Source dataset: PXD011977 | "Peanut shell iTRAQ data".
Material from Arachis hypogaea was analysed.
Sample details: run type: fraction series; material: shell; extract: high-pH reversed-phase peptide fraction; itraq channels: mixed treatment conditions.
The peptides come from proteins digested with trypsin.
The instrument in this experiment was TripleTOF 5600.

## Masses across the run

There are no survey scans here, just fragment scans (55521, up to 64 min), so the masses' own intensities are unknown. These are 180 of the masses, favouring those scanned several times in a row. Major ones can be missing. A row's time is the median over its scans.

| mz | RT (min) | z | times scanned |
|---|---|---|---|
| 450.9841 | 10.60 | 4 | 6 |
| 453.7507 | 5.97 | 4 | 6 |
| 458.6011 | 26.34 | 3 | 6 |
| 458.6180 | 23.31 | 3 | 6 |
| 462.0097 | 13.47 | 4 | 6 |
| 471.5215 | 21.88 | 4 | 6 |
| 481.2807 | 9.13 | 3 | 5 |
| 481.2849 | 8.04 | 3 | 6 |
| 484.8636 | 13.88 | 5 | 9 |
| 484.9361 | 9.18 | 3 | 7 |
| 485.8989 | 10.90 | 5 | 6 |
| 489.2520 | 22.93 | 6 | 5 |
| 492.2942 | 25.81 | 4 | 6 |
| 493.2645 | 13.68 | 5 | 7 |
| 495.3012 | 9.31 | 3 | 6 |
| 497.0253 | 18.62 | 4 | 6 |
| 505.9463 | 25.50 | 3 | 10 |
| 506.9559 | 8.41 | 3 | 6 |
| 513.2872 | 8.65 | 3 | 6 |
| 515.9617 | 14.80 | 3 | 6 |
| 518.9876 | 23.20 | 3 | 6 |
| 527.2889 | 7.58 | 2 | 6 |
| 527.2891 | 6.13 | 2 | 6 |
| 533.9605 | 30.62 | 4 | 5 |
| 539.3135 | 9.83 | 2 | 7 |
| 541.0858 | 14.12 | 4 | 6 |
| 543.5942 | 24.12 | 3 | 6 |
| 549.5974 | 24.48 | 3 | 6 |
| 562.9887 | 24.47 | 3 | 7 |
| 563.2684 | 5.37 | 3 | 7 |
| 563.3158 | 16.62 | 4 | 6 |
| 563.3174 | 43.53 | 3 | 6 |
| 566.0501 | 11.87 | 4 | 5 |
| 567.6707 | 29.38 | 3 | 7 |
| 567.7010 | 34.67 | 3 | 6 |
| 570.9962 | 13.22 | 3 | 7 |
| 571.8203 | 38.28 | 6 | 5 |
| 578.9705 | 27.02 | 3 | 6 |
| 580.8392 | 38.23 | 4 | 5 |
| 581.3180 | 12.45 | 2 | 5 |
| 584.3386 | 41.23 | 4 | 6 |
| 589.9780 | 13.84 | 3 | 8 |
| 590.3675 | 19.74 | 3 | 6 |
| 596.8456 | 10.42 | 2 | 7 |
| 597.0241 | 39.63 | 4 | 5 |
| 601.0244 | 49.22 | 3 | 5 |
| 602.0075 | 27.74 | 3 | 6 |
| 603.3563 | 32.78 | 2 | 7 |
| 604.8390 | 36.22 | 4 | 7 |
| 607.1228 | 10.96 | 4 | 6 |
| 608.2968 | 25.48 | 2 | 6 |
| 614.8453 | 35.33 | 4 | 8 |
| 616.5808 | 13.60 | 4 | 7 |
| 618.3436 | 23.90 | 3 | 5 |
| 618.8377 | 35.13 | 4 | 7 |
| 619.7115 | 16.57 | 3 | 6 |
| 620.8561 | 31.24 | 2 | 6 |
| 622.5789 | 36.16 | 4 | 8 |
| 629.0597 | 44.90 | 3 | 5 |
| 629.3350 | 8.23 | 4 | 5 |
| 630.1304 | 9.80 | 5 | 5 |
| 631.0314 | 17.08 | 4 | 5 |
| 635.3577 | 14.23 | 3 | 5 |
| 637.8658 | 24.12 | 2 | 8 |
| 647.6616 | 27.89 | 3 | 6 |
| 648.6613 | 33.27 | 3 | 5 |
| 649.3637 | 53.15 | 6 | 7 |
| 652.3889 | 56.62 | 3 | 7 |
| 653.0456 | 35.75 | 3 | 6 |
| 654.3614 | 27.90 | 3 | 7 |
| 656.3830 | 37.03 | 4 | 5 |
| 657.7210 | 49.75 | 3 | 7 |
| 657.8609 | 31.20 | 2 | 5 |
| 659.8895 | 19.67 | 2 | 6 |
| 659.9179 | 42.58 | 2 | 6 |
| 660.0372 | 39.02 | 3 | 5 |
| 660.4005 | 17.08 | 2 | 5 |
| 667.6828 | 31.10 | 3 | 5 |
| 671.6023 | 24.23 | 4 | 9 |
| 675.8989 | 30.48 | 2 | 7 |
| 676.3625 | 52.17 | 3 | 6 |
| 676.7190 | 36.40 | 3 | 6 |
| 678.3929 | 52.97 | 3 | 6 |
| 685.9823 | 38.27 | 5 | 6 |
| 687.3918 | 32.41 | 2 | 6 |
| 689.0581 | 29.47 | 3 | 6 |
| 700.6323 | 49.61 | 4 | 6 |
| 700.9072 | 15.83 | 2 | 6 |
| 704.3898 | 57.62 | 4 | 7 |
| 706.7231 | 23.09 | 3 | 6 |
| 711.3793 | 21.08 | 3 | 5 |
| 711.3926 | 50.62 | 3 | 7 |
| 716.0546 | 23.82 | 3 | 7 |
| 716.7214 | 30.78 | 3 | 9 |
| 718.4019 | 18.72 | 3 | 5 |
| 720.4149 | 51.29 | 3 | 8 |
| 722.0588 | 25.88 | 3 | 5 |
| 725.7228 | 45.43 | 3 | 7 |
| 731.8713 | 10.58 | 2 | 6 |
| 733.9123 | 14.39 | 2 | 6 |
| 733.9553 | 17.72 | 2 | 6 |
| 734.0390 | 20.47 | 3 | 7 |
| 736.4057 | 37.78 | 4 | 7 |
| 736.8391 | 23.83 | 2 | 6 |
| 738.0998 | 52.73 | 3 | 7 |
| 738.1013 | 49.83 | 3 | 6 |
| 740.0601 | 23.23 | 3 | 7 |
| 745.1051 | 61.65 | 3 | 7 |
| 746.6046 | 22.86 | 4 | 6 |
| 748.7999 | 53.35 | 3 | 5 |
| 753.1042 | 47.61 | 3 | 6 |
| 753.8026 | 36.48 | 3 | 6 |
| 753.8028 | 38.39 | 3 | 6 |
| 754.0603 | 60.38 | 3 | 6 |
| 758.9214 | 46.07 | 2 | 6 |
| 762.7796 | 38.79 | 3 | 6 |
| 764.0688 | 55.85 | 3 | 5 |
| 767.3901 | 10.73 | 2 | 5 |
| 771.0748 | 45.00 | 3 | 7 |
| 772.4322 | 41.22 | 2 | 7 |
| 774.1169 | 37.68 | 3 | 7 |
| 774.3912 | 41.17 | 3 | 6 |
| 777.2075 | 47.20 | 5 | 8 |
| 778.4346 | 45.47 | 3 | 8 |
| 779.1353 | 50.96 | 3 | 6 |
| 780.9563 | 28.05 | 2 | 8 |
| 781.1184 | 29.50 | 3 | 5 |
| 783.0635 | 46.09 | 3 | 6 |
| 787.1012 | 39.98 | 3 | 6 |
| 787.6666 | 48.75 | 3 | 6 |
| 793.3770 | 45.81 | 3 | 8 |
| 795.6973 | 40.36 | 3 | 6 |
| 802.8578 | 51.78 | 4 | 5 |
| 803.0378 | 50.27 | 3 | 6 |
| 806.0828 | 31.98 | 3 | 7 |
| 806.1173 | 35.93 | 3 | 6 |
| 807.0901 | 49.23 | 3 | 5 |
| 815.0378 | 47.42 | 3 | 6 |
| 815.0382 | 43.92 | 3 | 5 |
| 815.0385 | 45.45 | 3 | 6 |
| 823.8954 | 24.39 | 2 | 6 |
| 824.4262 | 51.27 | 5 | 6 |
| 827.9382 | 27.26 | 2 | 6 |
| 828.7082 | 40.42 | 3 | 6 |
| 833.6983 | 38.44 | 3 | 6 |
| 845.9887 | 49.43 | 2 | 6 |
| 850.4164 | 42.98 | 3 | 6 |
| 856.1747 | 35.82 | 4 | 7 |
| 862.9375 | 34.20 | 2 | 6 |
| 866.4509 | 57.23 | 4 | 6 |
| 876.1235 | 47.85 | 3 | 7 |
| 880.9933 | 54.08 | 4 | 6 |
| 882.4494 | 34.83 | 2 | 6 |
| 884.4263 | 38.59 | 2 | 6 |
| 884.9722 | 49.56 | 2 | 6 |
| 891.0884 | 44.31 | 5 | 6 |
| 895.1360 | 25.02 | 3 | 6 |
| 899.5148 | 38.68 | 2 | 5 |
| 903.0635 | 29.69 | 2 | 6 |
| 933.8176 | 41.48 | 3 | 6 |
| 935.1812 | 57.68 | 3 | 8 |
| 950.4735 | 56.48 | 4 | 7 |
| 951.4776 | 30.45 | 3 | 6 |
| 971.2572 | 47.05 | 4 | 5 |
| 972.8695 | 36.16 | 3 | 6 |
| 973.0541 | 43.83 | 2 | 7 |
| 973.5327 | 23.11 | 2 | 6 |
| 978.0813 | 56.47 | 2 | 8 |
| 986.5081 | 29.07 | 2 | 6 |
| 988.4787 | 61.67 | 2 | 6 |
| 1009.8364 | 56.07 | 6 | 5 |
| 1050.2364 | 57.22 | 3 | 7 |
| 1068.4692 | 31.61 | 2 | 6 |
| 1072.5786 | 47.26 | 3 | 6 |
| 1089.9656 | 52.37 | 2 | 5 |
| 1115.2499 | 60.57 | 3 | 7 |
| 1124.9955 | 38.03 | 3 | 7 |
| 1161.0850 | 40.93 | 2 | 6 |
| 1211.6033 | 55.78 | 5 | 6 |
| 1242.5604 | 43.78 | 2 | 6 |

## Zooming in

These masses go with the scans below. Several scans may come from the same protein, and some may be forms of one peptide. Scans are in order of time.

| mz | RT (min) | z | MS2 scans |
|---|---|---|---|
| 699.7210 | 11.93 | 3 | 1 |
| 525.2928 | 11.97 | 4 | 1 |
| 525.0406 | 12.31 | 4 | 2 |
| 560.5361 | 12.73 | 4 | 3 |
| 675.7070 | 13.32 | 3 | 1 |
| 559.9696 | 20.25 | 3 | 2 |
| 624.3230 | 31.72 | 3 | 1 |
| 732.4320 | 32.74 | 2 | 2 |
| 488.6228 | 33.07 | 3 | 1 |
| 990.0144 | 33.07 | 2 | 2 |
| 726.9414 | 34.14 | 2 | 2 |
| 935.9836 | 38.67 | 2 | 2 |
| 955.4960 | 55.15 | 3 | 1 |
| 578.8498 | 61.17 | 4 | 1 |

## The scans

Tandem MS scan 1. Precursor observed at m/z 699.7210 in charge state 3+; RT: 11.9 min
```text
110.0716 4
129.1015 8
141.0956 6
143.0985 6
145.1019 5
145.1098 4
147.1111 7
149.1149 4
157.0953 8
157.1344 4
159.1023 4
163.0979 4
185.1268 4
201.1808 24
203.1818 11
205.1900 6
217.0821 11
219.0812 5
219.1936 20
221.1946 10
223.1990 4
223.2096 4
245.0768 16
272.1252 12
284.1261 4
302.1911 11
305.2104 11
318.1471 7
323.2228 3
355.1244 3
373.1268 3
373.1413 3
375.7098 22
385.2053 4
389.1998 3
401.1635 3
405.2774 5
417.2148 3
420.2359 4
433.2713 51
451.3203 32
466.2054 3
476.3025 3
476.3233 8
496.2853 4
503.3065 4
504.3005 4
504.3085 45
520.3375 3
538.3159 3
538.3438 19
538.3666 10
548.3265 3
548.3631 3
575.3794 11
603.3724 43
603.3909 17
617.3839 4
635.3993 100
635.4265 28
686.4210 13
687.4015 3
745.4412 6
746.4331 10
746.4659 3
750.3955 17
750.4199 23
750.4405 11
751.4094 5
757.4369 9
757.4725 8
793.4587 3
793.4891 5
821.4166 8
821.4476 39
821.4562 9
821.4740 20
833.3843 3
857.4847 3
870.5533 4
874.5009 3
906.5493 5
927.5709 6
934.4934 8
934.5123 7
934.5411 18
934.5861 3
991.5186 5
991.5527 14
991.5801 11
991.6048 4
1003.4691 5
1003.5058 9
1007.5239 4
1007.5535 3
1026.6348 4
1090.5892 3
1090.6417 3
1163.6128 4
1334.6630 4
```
Proposed sequence: (+304.21)-QAVM(+15.99)AIGVDEQPSK(+304.21)
Probability correct: 0.99
From: D-3-phosphoglycerate dehydrogenase (Ahy_B09g099960, A0A444XV99)
Fragment assignments: int(GV-CO) (129.1015) | int(GV) (157.0953) | int(AI-CO) (157.1344) | int(AI) (185.1268) | int(DE-CO) (217.0821) | int(M(+15.99)A) (219.0812) | int(DE) (245.0768) | int(GVD) (272.1252) | whole tag (305.2104) | int(AVM(+15.99)) (318.1471) | int(IGVD) (385.2053) | int(GVDE) (401.1635) | a1 (405.2774) | b1 (433.2713) | y1 (451.3203) | b2 (504.3085) | y2-H2O (520.3375) | y2 (538.3438) | a3 (575.3794) | b3 (603.3724) | y3-H2O (617.3839) | y3 (635.3993) | y4-H2O (745.4412) | y4-NH3 (746.4331) | b4 (750.4199) | b5 (821.4476) | y5-H2O (874.5009) | b6 (934.5411) | b7 (991.5527) | y6 (1007.5239) | b8 (1090.6417) | y8 (1163.6128)

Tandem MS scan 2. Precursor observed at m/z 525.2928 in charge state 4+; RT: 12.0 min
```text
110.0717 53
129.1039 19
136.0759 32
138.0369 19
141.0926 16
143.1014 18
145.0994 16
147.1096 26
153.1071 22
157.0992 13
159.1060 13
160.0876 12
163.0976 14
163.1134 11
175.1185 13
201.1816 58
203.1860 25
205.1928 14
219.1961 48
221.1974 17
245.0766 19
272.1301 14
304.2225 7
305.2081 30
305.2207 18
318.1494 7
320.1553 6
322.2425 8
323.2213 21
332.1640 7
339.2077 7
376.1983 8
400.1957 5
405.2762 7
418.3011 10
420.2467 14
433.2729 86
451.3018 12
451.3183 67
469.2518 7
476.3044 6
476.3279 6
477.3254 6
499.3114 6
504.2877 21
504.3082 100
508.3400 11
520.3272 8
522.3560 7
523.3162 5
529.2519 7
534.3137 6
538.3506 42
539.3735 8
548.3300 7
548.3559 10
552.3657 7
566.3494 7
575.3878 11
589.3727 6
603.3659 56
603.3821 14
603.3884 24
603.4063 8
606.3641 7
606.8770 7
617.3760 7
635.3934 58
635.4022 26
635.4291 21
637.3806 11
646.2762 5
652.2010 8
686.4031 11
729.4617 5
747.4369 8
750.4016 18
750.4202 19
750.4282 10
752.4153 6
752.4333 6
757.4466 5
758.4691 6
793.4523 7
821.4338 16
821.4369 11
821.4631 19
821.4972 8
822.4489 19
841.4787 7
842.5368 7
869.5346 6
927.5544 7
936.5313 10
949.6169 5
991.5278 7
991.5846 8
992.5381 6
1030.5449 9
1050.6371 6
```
Proposed sequence: (+304.21)-QAVM(+15.99)AIGVDEQPSK(+304.21) with an M+1 precursor
Probability correct: 0.95
From: D-3-phosphoglycerate dehydrogenase (Ahy_B09g099960, A0A444XV99)
Fragment assignments: int(AVM(+15.99)) (318.1494) | int(M(+15.99)AI) (332.1640) | a1 (405.2762) | b1 (433.2729) | y1 (451.3183) | b2 (504.3082) | y2 (538.3506) | a3 (575.3878) | b3 (603.3821) | y3 (635.4022) | b4 (750.4202) | b5-CH4SO (757.4466) | a5 (793.4523) | b5 (821.4369) | b7-CH4SO (927.5544)

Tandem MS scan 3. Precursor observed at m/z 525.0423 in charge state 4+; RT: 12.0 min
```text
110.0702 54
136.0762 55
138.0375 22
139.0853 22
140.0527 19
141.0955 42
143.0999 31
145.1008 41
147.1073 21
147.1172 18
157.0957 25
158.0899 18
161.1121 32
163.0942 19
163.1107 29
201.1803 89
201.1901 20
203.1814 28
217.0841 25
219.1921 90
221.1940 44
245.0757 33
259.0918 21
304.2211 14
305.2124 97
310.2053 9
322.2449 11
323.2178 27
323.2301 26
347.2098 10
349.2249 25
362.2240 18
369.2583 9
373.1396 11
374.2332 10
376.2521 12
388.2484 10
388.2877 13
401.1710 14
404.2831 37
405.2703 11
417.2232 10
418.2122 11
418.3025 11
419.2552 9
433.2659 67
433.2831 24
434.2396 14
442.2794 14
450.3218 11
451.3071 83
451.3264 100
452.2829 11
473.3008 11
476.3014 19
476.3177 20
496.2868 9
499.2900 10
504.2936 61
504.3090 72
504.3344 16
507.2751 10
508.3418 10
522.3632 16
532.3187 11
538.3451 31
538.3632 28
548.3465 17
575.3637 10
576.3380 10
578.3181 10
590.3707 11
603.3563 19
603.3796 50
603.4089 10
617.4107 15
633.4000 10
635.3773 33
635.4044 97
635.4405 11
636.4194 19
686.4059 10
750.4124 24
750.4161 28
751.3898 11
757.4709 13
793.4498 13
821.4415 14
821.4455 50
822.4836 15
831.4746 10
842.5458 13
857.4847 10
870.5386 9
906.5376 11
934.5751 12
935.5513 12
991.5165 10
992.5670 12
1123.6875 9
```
Same neutral mass as scan 1, at another charge and at about the same time. Recurring here: scan 1's b1, b2, b3, b4, b5, y1, y2 and y3.
Proposed sequence: (+304.21)-QAVM(+15.99)AIGVDEQPSK(+304.21)
Probability correct: 0.99
From: D-3-phosphoglycerate dehydrogenase (Ahy_B09g099960, A0A444XV99)
Fragment assignments: whole tag (305.2124) | a1 (405.2703) | b1 (433.2659) | y1 (451.3264) | a2 (476.3177) | b2 (504.3090) | y2 (538.3451) | b3 (603.3796) | y3 (635.4044) | b4 (750.4124) | a5 (793.4498) | b5 (821.4455) | b6-CH4SO (870.5386)

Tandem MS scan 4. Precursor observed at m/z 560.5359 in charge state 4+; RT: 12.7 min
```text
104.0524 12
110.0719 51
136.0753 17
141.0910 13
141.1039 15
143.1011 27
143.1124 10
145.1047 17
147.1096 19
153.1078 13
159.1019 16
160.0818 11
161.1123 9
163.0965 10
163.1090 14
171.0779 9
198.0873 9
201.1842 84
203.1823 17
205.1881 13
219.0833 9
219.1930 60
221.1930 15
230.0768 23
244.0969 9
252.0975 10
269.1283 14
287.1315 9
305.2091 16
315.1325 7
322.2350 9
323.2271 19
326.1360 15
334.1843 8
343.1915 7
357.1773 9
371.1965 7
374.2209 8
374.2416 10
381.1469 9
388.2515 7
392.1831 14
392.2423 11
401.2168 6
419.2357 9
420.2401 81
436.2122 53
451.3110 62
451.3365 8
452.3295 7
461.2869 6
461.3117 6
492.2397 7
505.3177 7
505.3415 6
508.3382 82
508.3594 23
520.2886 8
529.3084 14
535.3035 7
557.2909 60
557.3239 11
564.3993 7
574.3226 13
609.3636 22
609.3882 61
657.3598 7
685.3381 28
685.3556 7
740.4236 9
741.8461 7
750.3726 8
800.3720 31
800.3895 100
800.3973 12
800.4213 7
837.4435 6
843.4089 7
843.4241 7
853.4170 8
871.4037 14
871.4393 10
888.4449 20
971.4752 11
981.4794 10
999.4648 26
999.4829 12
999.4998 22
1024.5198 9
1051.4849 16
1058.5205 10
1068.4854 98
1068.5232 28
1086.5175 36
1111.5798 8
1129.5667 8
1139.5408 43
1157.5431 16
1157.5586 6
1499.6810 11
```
Proposed sequence: (+304.21)-DHQDAQSAINDMTGK(+304.21)
Probability correct: 0.99
From: RRM domain-containing protein (Ahy_A08g040722, A0A445C092)
Fragment assignments: immonium M (104.0524) | immonium H (110.0719) | int(ND) (230.0768) | int(AQS) (287.1315) | whole tag (305.2091) | b4-NH3++ (392.1831) | a1 (392.2423) | b1 (420.2401) | b5++ (436.2122) | y1 (451.3110) | y2 (508.3382) | a2 (529.3084) | b2 (557.2909) | y3 (609.3882) | a3 (657.3598) | b3 (685.3556) | y4 (740.4236) | b11-NH3++ (741.8461) | b4 (800.3895) | y5-H2O (837.4435) | b5-H2O (853.4170) | b6-H2O (981.4794) | b6 (999.4829) | a7 (1058.5205) | b7-H2O (1068.4854) | b7 (1086.5175) | b8-H2O (1139.5408) | b8 (1157.5431) | b11 (1499.6810)

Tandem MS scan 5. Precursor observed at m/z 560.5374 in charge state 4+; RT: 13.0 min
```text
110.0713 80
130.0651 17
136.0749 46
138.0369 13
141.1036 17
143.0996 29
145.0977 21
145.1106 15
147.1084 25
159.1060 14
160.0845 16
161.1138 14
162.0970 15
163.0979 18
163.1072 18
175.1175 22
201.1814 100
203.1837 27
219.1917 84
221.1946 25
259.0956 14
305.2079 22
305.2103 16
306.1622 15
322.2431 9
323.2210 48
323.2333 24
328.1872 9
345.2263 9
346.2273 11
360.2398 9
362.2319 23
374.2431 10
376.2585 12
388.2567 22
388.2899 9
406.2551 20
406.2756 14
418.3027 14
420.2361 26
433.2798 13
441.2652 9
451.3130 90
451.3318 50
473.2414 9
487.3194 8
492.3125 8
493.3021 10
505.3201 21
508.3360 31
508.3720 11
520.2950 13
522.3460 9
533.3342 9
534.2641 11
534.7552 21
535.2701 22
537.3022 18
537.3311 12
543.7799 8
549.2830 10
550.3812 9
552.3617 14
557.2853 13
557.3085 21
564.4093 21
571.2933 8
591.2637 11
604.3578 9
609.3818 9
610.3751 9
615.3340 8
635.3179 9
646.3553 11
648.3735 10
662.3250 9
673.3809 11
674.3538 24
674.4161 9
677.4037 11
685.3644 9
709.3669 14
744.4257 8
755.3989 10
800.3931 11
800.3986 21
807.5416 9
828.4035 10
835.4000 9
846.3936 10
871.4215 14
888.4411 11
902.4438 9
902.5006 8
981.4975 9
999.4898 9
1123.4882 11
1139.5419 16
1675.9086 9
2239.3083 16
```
Same precursor as scan 4 and at about the same time. Recurring here: scan 4's b1, b3, b4, b6, y1, y2 and y3.
Proposed sequence: (+304.21)-DHQDAQSAINDMTGK(+304.21)
Probability correct: 0.99
From: RRM domain-containing protein (Ahy_A08g040722, A0A445C092)
Fragment assignments: immonium H (110.0713) | whole tag (305.2103) | b1 (420.2361) | y1 (451.3130) | y2 (508.3360) | b7-H2O++ (534.7552) | b2 (557.3085) | y3 (609.3818) | b3 (685.3644) | b4 (800.3931) | b5 (871.4215) | b6 (999.4898) | b8-H2O (1139.5419)

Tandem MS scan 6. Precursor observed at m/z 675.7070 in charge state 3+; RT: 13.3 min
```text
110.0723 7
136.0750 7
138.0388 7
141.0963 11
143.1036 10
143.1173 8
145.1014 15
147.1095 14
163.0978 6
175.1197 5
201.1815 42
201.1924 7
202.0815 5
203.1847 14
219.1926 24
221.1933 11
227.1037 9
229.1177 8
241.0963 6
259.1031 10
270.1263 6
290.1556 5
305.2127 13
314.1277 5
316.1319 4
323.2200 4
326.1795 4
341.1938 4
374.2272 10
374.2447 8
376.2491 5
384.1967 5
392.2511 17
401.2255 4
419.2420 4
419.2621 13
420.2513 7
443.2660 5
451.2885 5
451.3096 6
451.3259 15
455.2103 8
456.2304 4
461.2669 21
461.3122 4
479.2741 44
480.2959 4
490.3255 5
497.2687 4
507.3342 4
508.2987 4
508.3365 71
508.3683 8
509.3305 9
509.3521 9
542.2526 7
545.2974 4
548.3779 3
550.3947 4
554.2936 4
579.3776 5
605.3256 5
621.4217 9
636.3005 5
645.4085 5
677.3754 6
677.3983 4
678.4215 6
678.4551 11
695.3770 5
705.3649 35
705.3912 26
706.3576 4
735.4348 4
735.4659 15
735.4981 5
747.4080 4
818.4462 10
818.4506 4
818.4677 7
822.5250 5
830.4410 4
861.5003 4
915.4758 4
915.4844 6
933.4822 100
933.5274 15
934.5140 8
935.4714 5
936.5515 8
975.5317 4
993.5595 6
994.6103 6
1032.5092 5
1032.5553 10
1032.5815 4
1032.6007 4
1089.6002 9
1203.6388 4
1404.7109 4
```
Proposed sequence: (+304.21)-SSPELDVGGGSGGIGK(+304.21)
Probability correct: 0.99
From: Protein RETICULATA-RELATED 1 (Ahy_B10g101376, A0A444WZF6)
Fragment assignments: int(GGS) (202.0815) | int(GGGS) (259.1031) | whole tag (305.2127) | b1 (392.2511) | a2 (451.2885) | y1 (451.3259) | int(PELD) (455.2103) | b2-H2O (461.2669) | b2 (479.2741) | y2-H2O (490.3255) | y2 (508.3365) | y15+++ (545.2974) | y3 (621.4217) | a4 (677.3754) | y4 (678.4551) | b4 (705.3649) | y5 (735.4659) | b5 (818.4506) | y7-H2O (861.5003) | b6-H2O (915.4758) | b6 (933.4822) | y8 (936.5515) | y9 (993.5595) | b7 (1032.5553) | b10 (1203.6388) | b13 (1404.7109)

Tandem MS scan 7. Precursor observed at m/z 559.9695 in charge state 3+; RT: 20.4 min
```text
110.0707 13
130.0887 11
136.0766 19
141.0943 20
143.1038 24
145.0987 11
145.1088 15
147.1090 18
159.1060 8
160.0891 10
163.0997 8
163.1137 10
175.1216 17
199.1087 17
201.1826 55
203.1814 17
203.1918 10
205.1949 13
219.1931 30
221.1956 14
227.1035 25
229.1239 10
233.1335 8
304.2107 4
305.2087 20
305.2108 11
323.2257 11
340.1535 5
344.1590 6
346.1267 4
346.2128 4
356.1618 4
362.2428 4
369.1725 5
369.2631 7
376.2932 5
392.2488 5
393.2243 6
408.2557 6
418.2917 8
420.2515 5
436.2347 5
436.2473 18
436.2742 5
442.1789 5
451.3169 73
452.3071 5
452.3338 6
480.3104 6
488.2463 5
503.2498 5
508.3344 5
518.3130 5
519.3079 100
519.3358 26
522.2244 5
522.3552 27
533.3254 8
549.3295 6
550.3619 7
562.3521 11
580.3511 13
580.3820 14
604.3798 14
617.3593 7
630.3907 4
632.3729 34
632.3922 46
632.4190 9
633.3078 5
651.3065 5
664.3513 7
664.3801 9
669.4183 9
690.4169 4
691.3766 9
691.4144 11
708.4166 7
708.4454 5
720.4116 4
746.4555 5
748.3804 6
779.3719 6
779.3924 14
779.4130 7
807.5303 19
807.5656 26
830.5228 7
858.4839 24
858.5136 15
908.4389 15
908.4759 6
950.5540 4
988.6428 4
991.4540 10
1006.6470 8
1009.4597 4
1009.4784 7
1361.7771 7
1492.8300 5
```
Proposed sequence: (+304.21)-MLN(+0.98)DETFAK(+304.21)
Probability correct: 0.98
From: D-3-phosphoglycerate dehydrogenase (Ahy_B09g099960, A0A444XV99)
Fragment assignments: whole tag (305.2108) | a1 (408.2557) | b1 (436.2473) | y1 (451.3169) | y2 (522.3552) | b2 (549.3295) | b3 (664.3513) | y3 (669.4183) | b4 (779.3924) | b5 (908.4389) | b6-H2O (991.4540) | b6 (1009.4784)

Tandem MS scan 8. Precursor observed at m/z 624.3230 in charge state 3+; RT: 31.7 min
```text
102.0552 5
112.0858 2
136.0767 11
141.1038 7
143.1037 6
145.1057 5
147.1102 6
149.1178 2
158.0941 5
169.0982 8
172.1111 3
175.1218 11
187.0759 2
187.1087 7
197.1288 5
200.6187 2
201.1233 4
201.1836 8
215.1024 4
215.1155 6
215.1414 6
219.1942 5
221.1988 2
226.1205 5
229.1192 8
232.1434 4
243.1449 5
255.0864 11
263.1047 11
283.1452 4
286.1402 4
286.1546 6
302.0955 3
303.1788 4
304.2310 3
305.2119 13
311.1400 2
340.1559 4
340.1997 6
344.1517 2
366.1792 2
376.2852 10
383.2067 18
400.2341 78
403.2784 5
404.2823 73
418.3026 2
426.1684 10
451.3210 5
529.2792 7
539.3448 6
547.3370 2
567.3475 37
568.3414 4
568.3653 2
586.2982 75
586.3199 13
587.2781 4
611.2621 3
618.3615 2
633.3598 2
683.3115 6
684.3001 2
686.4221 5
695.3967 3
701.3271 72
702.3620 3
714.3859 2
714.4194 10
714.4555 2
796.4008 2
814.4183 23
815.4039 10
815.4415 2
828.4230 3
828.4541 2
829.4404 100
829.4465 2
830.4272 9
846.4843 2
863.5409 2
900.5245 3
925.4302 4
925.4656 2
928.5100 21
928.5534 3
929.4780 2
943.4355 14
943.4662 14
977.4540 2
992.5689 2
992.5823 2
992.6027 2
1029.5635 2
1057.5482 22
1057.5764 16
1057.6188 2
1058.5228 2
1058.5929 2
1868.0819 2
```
Proposed sequence: (+304.21)-VYFDVEIDGEPAGR
Probability correct: 0.99
From: Peptidyl-prolyl cis-trans isomerase (Ahy_A01g004413, A0A445EW07)
Fragment assignments: immonium E (102.0552) | immonium Y (136.0767) | int(PA-CO) (141.1038) | y1-NH3 (158.0941) | int(PA) (169.0982) | y1 (175.1218) | int(DV-CO) (187.1087) | y4++ (200.6187) | int(VE-CO) (201.1233) | int(DV) (215.1024) | y2-NH3 (215.1155) | int(PAG) (226.1205) | int(VE) (229.1192) | y2 (232.1434) | int(FD) (263.1047) | int(YF-CO) (283.1452) | int(IDG) (286.1402) | y3-NH3 (286.1546) | y3 (303.1788) | whole tag (305.2119) | int(YF) (311.1400) | a1 (376.2852) | y4-NH3 (383.2067) | y4 (400.2341) | b1 (404.2823) | int(YFD) (426.1684) | y5 (529.2792) | a2 (539.3448) | b2 (567.3475) | y6 (586.2982) | y7-H2O (683.3115) | y7-NH3 (684.3001) | a3 (686.4221) | y7 (701.3271) | b3 (714.4194) | y8-H2O (796.4008) | y8 (814.4183) | b4 (829.4404) | a5 (900.5245) | y9-H2O (925.4302) | b5 (928.5100) | y9 (943.4355) | a6 (1029.5635) | b6 (1057.5482)

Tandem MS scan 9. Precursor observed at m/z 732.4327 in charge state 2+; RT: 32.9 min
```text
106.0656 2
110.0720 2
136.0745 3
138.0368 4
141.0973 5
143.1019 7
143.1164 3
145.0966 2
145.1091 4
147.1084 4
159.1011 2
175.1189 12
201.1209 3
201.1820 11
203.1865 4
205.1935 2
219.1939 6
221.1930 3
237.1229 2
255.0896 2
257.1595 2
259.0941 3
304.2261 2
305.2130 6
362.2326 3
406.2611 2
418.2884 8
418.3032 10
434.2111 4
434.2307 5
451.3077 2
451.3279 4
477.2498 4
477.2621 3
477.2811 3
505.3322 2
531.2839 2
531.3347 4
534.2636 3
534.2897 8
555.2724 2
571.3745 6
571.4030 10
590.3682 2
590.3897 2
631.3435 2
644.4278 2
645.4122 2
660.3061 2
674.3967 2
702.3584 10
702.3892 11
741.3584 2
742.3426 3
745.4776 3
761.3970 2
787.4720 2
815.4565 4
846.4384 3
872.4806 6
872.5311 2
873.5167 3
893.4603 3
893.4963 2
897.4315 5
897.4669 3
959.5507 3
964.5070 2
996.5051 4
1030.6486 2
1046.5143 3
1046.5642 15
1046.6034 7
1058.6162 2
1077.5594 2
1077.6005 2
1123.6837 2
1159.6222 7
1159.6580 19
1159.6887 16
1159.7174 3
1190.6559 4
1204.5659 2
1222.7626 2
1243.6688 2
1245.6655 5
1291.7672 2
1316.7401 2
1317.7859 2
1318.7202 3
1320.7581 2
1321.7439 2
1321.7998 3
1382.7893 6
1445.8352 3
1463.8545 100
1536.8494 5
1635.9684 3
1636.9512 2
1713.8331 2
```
Proposed sequence: (+304.21)-ISLC(+57.02)DALIVR
Probability correct: 0.90
From: D-3-phosphoglycerate dehydrogenase (Ahy_B09g099960, A0A444XV99)
Fragment assignments: y1 (175.1189) | y2-NH3 (257.1595) | whole tag (305.2130) | b1 (418.3032) | b2 (505.3322) | y5 (571.4030) | y7 (846.4384) | b5 (893.4603) | y8 (959.5507) | b6 (964.5070) | y9 (1046.5642) | b7 (1077.6005) | b8 (1190.6559) | precursor (1463.8545)

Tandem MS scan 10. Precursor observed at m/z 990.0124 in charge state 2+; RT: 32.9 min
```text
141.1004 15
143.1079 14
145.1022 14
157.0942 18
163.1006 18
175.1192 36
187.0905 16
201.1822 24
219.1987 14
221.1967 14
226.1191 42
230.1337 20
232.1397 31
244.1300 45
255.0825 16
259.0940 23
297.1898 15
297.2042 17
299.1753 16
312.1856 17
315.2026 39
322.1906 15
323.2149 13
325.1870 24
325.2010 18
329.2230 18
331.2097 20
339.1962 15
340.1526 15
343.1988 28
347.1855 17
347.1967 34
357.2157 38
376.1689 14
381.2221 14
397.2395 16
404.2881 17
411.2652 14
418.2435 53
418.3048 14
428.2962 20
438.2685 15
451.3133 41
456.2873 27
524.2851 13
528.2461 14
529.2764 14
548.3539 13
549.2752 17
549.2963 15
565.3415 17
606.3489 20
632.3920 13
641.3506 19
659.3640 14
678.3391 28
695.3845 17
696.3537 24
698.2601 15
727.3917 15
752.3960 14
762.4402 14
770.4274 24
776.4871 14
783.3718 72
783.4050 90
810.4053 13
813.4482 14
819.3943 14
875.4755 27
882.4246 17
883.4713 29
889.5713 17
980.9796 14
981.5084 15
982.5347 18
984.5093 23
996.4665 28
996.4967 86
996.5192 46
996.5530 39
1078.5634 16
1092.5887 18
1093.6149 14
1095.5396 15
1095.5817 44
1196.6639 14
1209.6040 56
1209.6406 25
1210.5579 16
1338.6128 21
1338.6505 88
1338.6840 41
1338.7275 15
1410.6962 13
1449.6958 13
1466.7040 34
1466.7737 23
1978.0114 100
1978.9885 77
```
Proposed sequence: VGSVLGQENVNVSFMSVGR
Probability correct: 0.99
From: D-3-phosphoglycerate dehydrogenase (Ahy_B09g099960, A0A444XV99)
Fragment assignments: b2 (157.0942) | y1 (175.1192) | b3-H2O (226.1191) | y2 (232.1397) | b3 (244.1300) | a4 (315.2026) | b4-H2O (325.1870) | y3 (331.2097) | b4 (343.1988) | int(GSVL) (357.2157) | y4 (418.2435) | b5-H2O (438.2685) | b5 (456.2873) | y5 (549.2752) | b7 (641.3506) | y6-H2O (678.3391) | y6 (696.3537) | b8-H2O (752.3960) | y7 (783.3718) | y15-NH3++ (810.4053) | precursor-H2O++ (980.9796) | precursor-NH3++ (981.5084) | y9 (996.4967) | y10 (1095.5817) | y11 (1209.6040) | y12 (1338.6505) | y13-NH3 (1449.6958) | y13 (1466.7040)

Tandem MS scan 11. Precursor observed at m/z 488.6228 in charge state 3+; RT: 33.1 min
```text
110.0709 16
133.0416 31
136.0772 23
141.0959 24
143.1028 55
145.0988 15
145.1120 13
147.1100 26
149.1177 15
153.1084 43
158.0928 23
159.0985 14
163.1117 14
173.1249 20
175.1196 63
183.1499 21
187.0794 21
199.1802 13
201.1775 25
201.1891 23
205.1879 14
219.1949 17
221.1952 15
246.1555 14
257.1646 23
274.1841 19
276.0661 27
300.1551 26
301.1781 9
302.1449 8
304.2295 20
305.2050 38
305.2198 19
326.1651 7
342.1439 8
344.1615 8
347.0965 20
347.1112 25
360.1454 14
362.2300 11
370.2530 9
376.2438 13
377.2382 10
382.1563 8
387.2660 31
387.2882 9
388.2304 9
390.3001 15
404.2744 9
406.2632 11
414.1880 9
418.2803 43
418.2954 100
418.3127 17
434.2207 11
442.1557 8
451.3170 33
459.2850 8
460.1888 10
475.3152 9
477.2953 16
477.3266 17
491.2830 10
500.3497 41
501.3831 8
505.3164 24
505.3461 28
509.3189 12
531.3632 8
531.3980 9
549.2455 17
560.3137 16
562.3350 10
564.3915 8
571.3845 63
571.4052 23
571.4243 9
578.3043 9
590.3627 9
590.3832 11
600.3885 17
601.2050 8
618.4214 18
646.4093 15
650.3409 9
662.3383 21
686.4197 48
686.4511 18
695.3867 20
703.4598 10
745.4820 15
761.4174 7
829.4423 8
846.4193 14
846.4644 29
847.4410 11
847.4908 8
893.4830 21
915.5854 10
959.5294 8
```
The same neutral mass as scan 9, in a different charge state and at about the same time. Shared peaks include that scan's b1, y1 and y8.
Proposed sequence: (+304.21)-ISLC(+57.02)DALIVR
Probability correct: 0.99
From: D-3-phosphoglycerate dehydrogenase (Ahy_B09g099960, A0A444XV99)
Fragment assignments: immonium C(cam) (133.0416) | y1-NH3 (158.0928) | y1 (175.1196) | y2-NH3 (257.1646) | y2 (274.1841) | int(DAL) (300.1551) | y3 (387.2660) | a1 (390.3001) | b1 (418.2954) | a2 (477.3266) | y4 (500.3497) | y5 (571.3845) | b3 (618.4214) | y6 (686.4197) | y7 (846.4644) | b5 (893.4830) | y8 (959.5294)

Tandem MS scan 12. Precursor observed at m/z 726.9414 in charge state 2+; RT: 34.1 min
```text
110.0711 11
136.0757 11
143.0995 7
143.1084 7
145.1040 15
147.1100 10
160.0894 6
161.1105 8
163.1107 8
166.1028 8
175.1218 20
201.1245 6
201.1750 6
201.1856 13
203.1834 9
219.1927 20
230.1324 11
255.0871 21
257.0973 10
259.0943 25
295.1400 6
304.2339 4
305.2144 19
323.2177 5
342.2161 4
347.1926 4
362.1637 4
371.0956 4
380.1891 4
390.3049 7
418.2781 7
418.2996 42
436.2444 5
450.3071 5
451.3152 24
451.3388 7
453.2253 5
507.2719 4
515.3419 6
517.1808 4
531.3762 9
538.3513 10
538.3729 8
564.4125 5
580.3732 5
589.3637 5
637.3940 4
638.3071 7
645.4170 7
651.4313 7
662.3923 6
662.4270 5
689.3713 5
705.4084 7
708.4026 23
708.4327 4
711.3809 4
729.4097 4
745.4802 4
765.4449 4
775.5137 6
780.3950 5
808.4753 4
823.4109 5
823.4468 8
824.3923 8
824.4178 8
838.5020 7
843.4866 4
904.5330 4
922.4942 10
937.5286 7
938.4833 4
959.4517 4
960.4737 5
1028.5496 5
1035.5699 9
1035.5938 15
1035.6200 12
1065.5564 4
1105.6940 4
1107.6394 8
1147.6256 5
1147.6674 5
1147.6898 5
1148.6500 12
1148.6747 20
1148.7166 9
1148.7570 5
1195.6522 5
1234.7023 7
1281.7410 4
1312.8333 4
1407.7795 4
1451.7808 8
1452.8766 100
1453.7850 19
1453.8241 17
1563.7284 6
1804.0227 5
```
Proposed sequence: not identified

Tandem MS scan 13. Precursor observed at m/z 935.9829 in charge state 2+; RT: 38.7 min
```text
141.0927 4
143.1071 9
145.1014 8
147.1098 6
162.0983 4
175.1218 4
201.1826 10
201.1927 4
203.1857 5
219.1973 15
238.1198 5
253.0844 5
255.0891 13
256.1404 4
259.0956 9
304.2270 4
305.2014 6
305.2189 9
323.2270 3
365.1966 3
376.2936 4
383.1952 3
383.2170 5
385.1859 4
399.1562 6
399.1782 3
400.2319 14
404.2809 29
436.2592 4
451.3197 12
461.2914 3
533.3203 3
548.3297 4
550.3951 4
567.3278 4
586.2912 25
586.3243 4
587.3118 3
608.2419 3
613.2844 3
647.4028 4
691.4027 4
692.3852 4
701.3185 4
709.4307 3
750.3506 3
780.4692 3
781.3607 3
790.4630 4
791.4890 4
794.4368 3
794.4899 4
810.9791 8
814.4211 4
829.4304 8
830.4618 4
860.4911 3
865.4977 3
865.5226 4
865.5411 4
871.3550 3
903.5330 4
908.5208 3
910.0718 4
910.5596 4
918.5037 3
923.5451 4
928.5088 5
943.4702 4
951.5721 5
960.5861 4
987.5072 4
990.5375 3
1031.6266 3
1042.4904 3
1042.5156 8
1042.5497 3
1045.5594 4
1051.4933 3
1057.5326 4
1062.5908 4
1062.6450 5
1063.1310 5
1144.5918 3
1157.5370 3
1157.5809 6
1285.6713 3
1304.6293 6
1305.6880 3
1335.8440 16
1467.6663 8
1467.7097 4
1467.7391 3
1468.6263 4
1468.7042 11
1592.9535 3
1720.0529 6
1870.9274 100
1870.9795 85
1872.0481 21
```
The same neutral mass as scan 8, in a different charge state, but 7 min later. Shared peaks include that scan's b4, b5, b6, y1, y4, y6, y7 and y8.
Proposed sequence: (+304.21)-VYFDVEIDGEPAGR
Probability correct: 0.99
From: Peptidyl-prolyl cis-trans isomerase (Ahy_A01g004413, A0A445EW07)
Fragment assignments: y1 (175.1218) | a1 (376.2936) | y4 (400.2319) | b1 (404.2809) | y6 (586.2912) | y7 (701.3185) | y8 (814.4211) | b4 (829.4304) | b5 (928.5088) | y10 (1042.5156) | b6 (1057.5326) | y11 (1157.5370) | b8 (1285.6713) | y12 (1304.6293) | y13 (1467.6663)

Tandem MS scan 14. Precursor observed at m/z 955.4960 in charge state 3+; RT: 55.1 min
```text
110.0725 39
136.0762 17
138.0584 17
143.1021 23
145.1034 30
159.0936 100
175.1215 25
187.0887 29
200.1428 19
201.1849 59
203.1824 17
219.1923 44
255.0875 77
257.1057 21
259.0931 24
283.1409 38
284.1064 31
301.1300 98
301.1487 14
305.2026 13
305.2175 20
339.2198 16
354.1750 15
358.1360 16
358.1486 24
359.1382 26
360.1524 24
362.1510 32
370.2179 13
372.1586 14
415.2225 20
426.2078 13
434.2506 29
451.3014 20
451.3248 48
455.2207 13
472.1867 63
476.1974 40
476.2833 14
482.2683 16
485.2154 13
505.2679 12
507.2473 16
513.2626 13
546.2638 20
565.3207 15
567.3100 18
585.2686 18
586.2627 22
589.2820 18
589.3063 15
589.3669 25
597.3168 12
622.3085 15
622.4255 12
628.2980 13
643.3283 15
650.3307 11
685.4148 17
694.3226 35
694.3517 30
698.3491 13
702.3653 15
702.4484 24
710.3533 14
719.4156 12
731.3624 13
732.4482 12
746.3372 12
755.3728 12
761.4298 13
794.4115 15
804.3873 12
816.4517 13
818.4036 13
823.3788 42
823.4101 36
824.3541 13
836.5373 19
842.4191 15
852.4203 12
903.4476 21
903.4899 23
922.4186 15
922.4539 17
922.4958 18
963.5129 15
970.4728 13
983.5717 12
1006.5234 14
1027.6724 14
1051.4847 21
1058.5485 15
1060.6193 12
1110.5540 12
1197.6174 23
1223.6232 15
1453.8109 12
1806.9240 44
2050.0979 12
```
Proposed sequence: unknown

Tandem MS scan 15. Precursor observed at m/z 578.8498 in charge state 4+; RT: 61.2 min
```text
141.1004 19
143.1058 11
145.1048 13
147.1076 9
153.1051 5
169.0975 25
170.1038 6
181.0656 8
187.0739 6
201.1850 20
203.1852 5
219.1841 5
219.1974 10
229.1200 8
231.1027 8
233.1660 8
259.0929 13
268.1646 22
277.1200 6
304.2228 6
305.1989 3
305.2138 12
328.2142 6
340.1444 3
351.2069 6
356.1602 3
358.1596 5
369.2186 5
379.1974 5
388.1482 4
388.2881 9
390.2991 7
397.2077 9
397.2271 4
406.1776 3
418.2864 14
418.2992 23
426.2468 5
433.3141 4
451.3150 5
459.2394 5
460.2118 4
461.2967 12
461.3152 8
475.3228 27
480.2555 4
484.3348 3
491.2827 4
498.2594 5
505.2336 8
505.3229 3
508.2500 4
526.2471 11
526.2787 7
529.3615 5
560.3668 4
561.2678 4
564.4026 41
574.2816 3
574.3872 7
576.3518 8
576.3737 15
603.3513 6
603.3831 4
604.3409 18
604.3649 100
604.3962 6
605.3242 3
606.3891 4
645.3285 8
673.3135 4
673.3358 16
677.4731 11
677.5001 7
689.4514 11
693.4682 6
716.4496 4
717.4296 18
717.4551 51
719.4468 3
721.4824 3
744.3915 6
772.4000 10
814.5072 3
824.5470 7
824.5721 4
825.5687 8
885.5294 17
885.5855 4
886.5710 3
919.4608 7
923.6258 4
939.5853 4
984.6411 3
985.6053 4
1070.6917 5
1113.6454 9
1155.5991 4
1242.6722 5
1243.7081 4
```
Proposed sequence: (+304.21)-IGEIPAVEEFVFLK(+304.21)L
Probability correct: 0.99
From: D-3-phosphoglycerate dehydrogenase (Ahy_B09g099960, A0A444XV99)
Fragment assignments: int(PAV) (268.1646) | whole tag (305.2138) | int(VEE) (358.1596) | a1 (390.2991) | int(GEIP) (397.2077) | b1 (418.2992) | b2 (475.3228) | int(VEEF) (505.2336) | int(PAVEE) (526.2471) | y2 (564.4026) | a3 (576.3737) | b3 (604.3649) | y3 (677.4731) | a4 (689.4514) | b4 (717.4551) | b5 (814.5072) | y4 (824.5470) | b6 (885.5294) | y5 (923.6258) | y6 (1070.6917) | b8 (1113.6454) | b9 (1242.6722)

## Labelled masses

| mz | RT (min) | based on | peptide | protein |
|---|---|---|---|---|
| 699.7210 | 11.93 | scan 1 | (+304.21)-QAVM(+15.99)AIGVDEQPSK(+304.21) | D-3-phosphoglycerate dehydrogenase (A0A444XV99) |
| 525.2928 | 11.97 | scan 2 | (+304.21)-QAVM(+15.99)AIGVDEQPSK(+304.21) with an M+1 precursor | D-3-phosphoglycerate dehydrogenase (A0A444XV99) |
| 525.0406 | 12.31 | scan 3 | (+304.21)-QAVM(+15.99)AIGVDEQPSK(+304.21) | D-3-phosphoglycerate dehydrogenase (A0A444XV99) |
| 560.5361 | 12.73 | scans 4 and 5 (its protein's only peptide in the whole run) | (+304.21)-DHQDAQSAINDMTGK(+304.21) | RRM domain-containing protein (A0A445C092) (rests on one peptide) |
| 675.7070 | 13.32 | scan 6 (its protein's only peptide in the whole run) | (+304.21)-SSPELDVGGGSGGIGK(+304.21) | Protein RETICULATA-RELATED 1 (A0A444WZF6) (rests on one peptide) |
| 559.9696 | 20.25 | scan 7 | (+304.21)-MLN(+0.98)DETFAK(+304.21) | D-3-phosphoglycerate dehydrogenase (A0A444XV99) |
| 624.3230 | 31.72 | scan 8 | (+304.21)-VYFDVEIDGEPAGR | Peptidyl-prolyl cis-trans isomerase (A0A445EW07) |
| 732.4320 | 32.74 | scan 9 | (+304.21)-ISLC(+57.02)DALIVR | D-3-phosphoglycerate dehydrogenase (A0A444XV99) |
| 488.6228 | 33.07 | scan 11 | (+304.21)-ISLC(+57.02)DALIVR | D-3-phosphoglycerate dehydrogenase (A0A444XV99) |
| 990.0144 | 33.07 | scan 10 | VGSVLGQENVNVSFMSVGR | D-3-phosphoglycerate dehydrogenase (A0A444XV99) |
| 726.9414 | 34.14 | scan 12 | not assigned | - |
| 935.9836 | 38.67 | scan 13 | (+304.21)-VYFDVEIDGEPAGR | Peptidyl-prolyl cis-trans isomerase (A0A445EW07) |
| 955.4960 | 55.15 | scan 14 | not assigned | - |
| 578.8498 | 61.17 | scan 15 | (+304.21)-IGEIPAVEEFVFLK(+304.21)L | D-3-phosphoglycerate dehydrogenase (A0A444XV99) |

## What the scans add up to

- Scans 1, 2, 3, 7, 9, 10, 11 and 15: 5 peptides of D-3-phosphoglycerate dehydrogenase (Ahy_B09g099960, A0A444XV99). These scans cover residues 95-104, 267-275, 542-560, 566-579 and 585-599 of its 599 residues.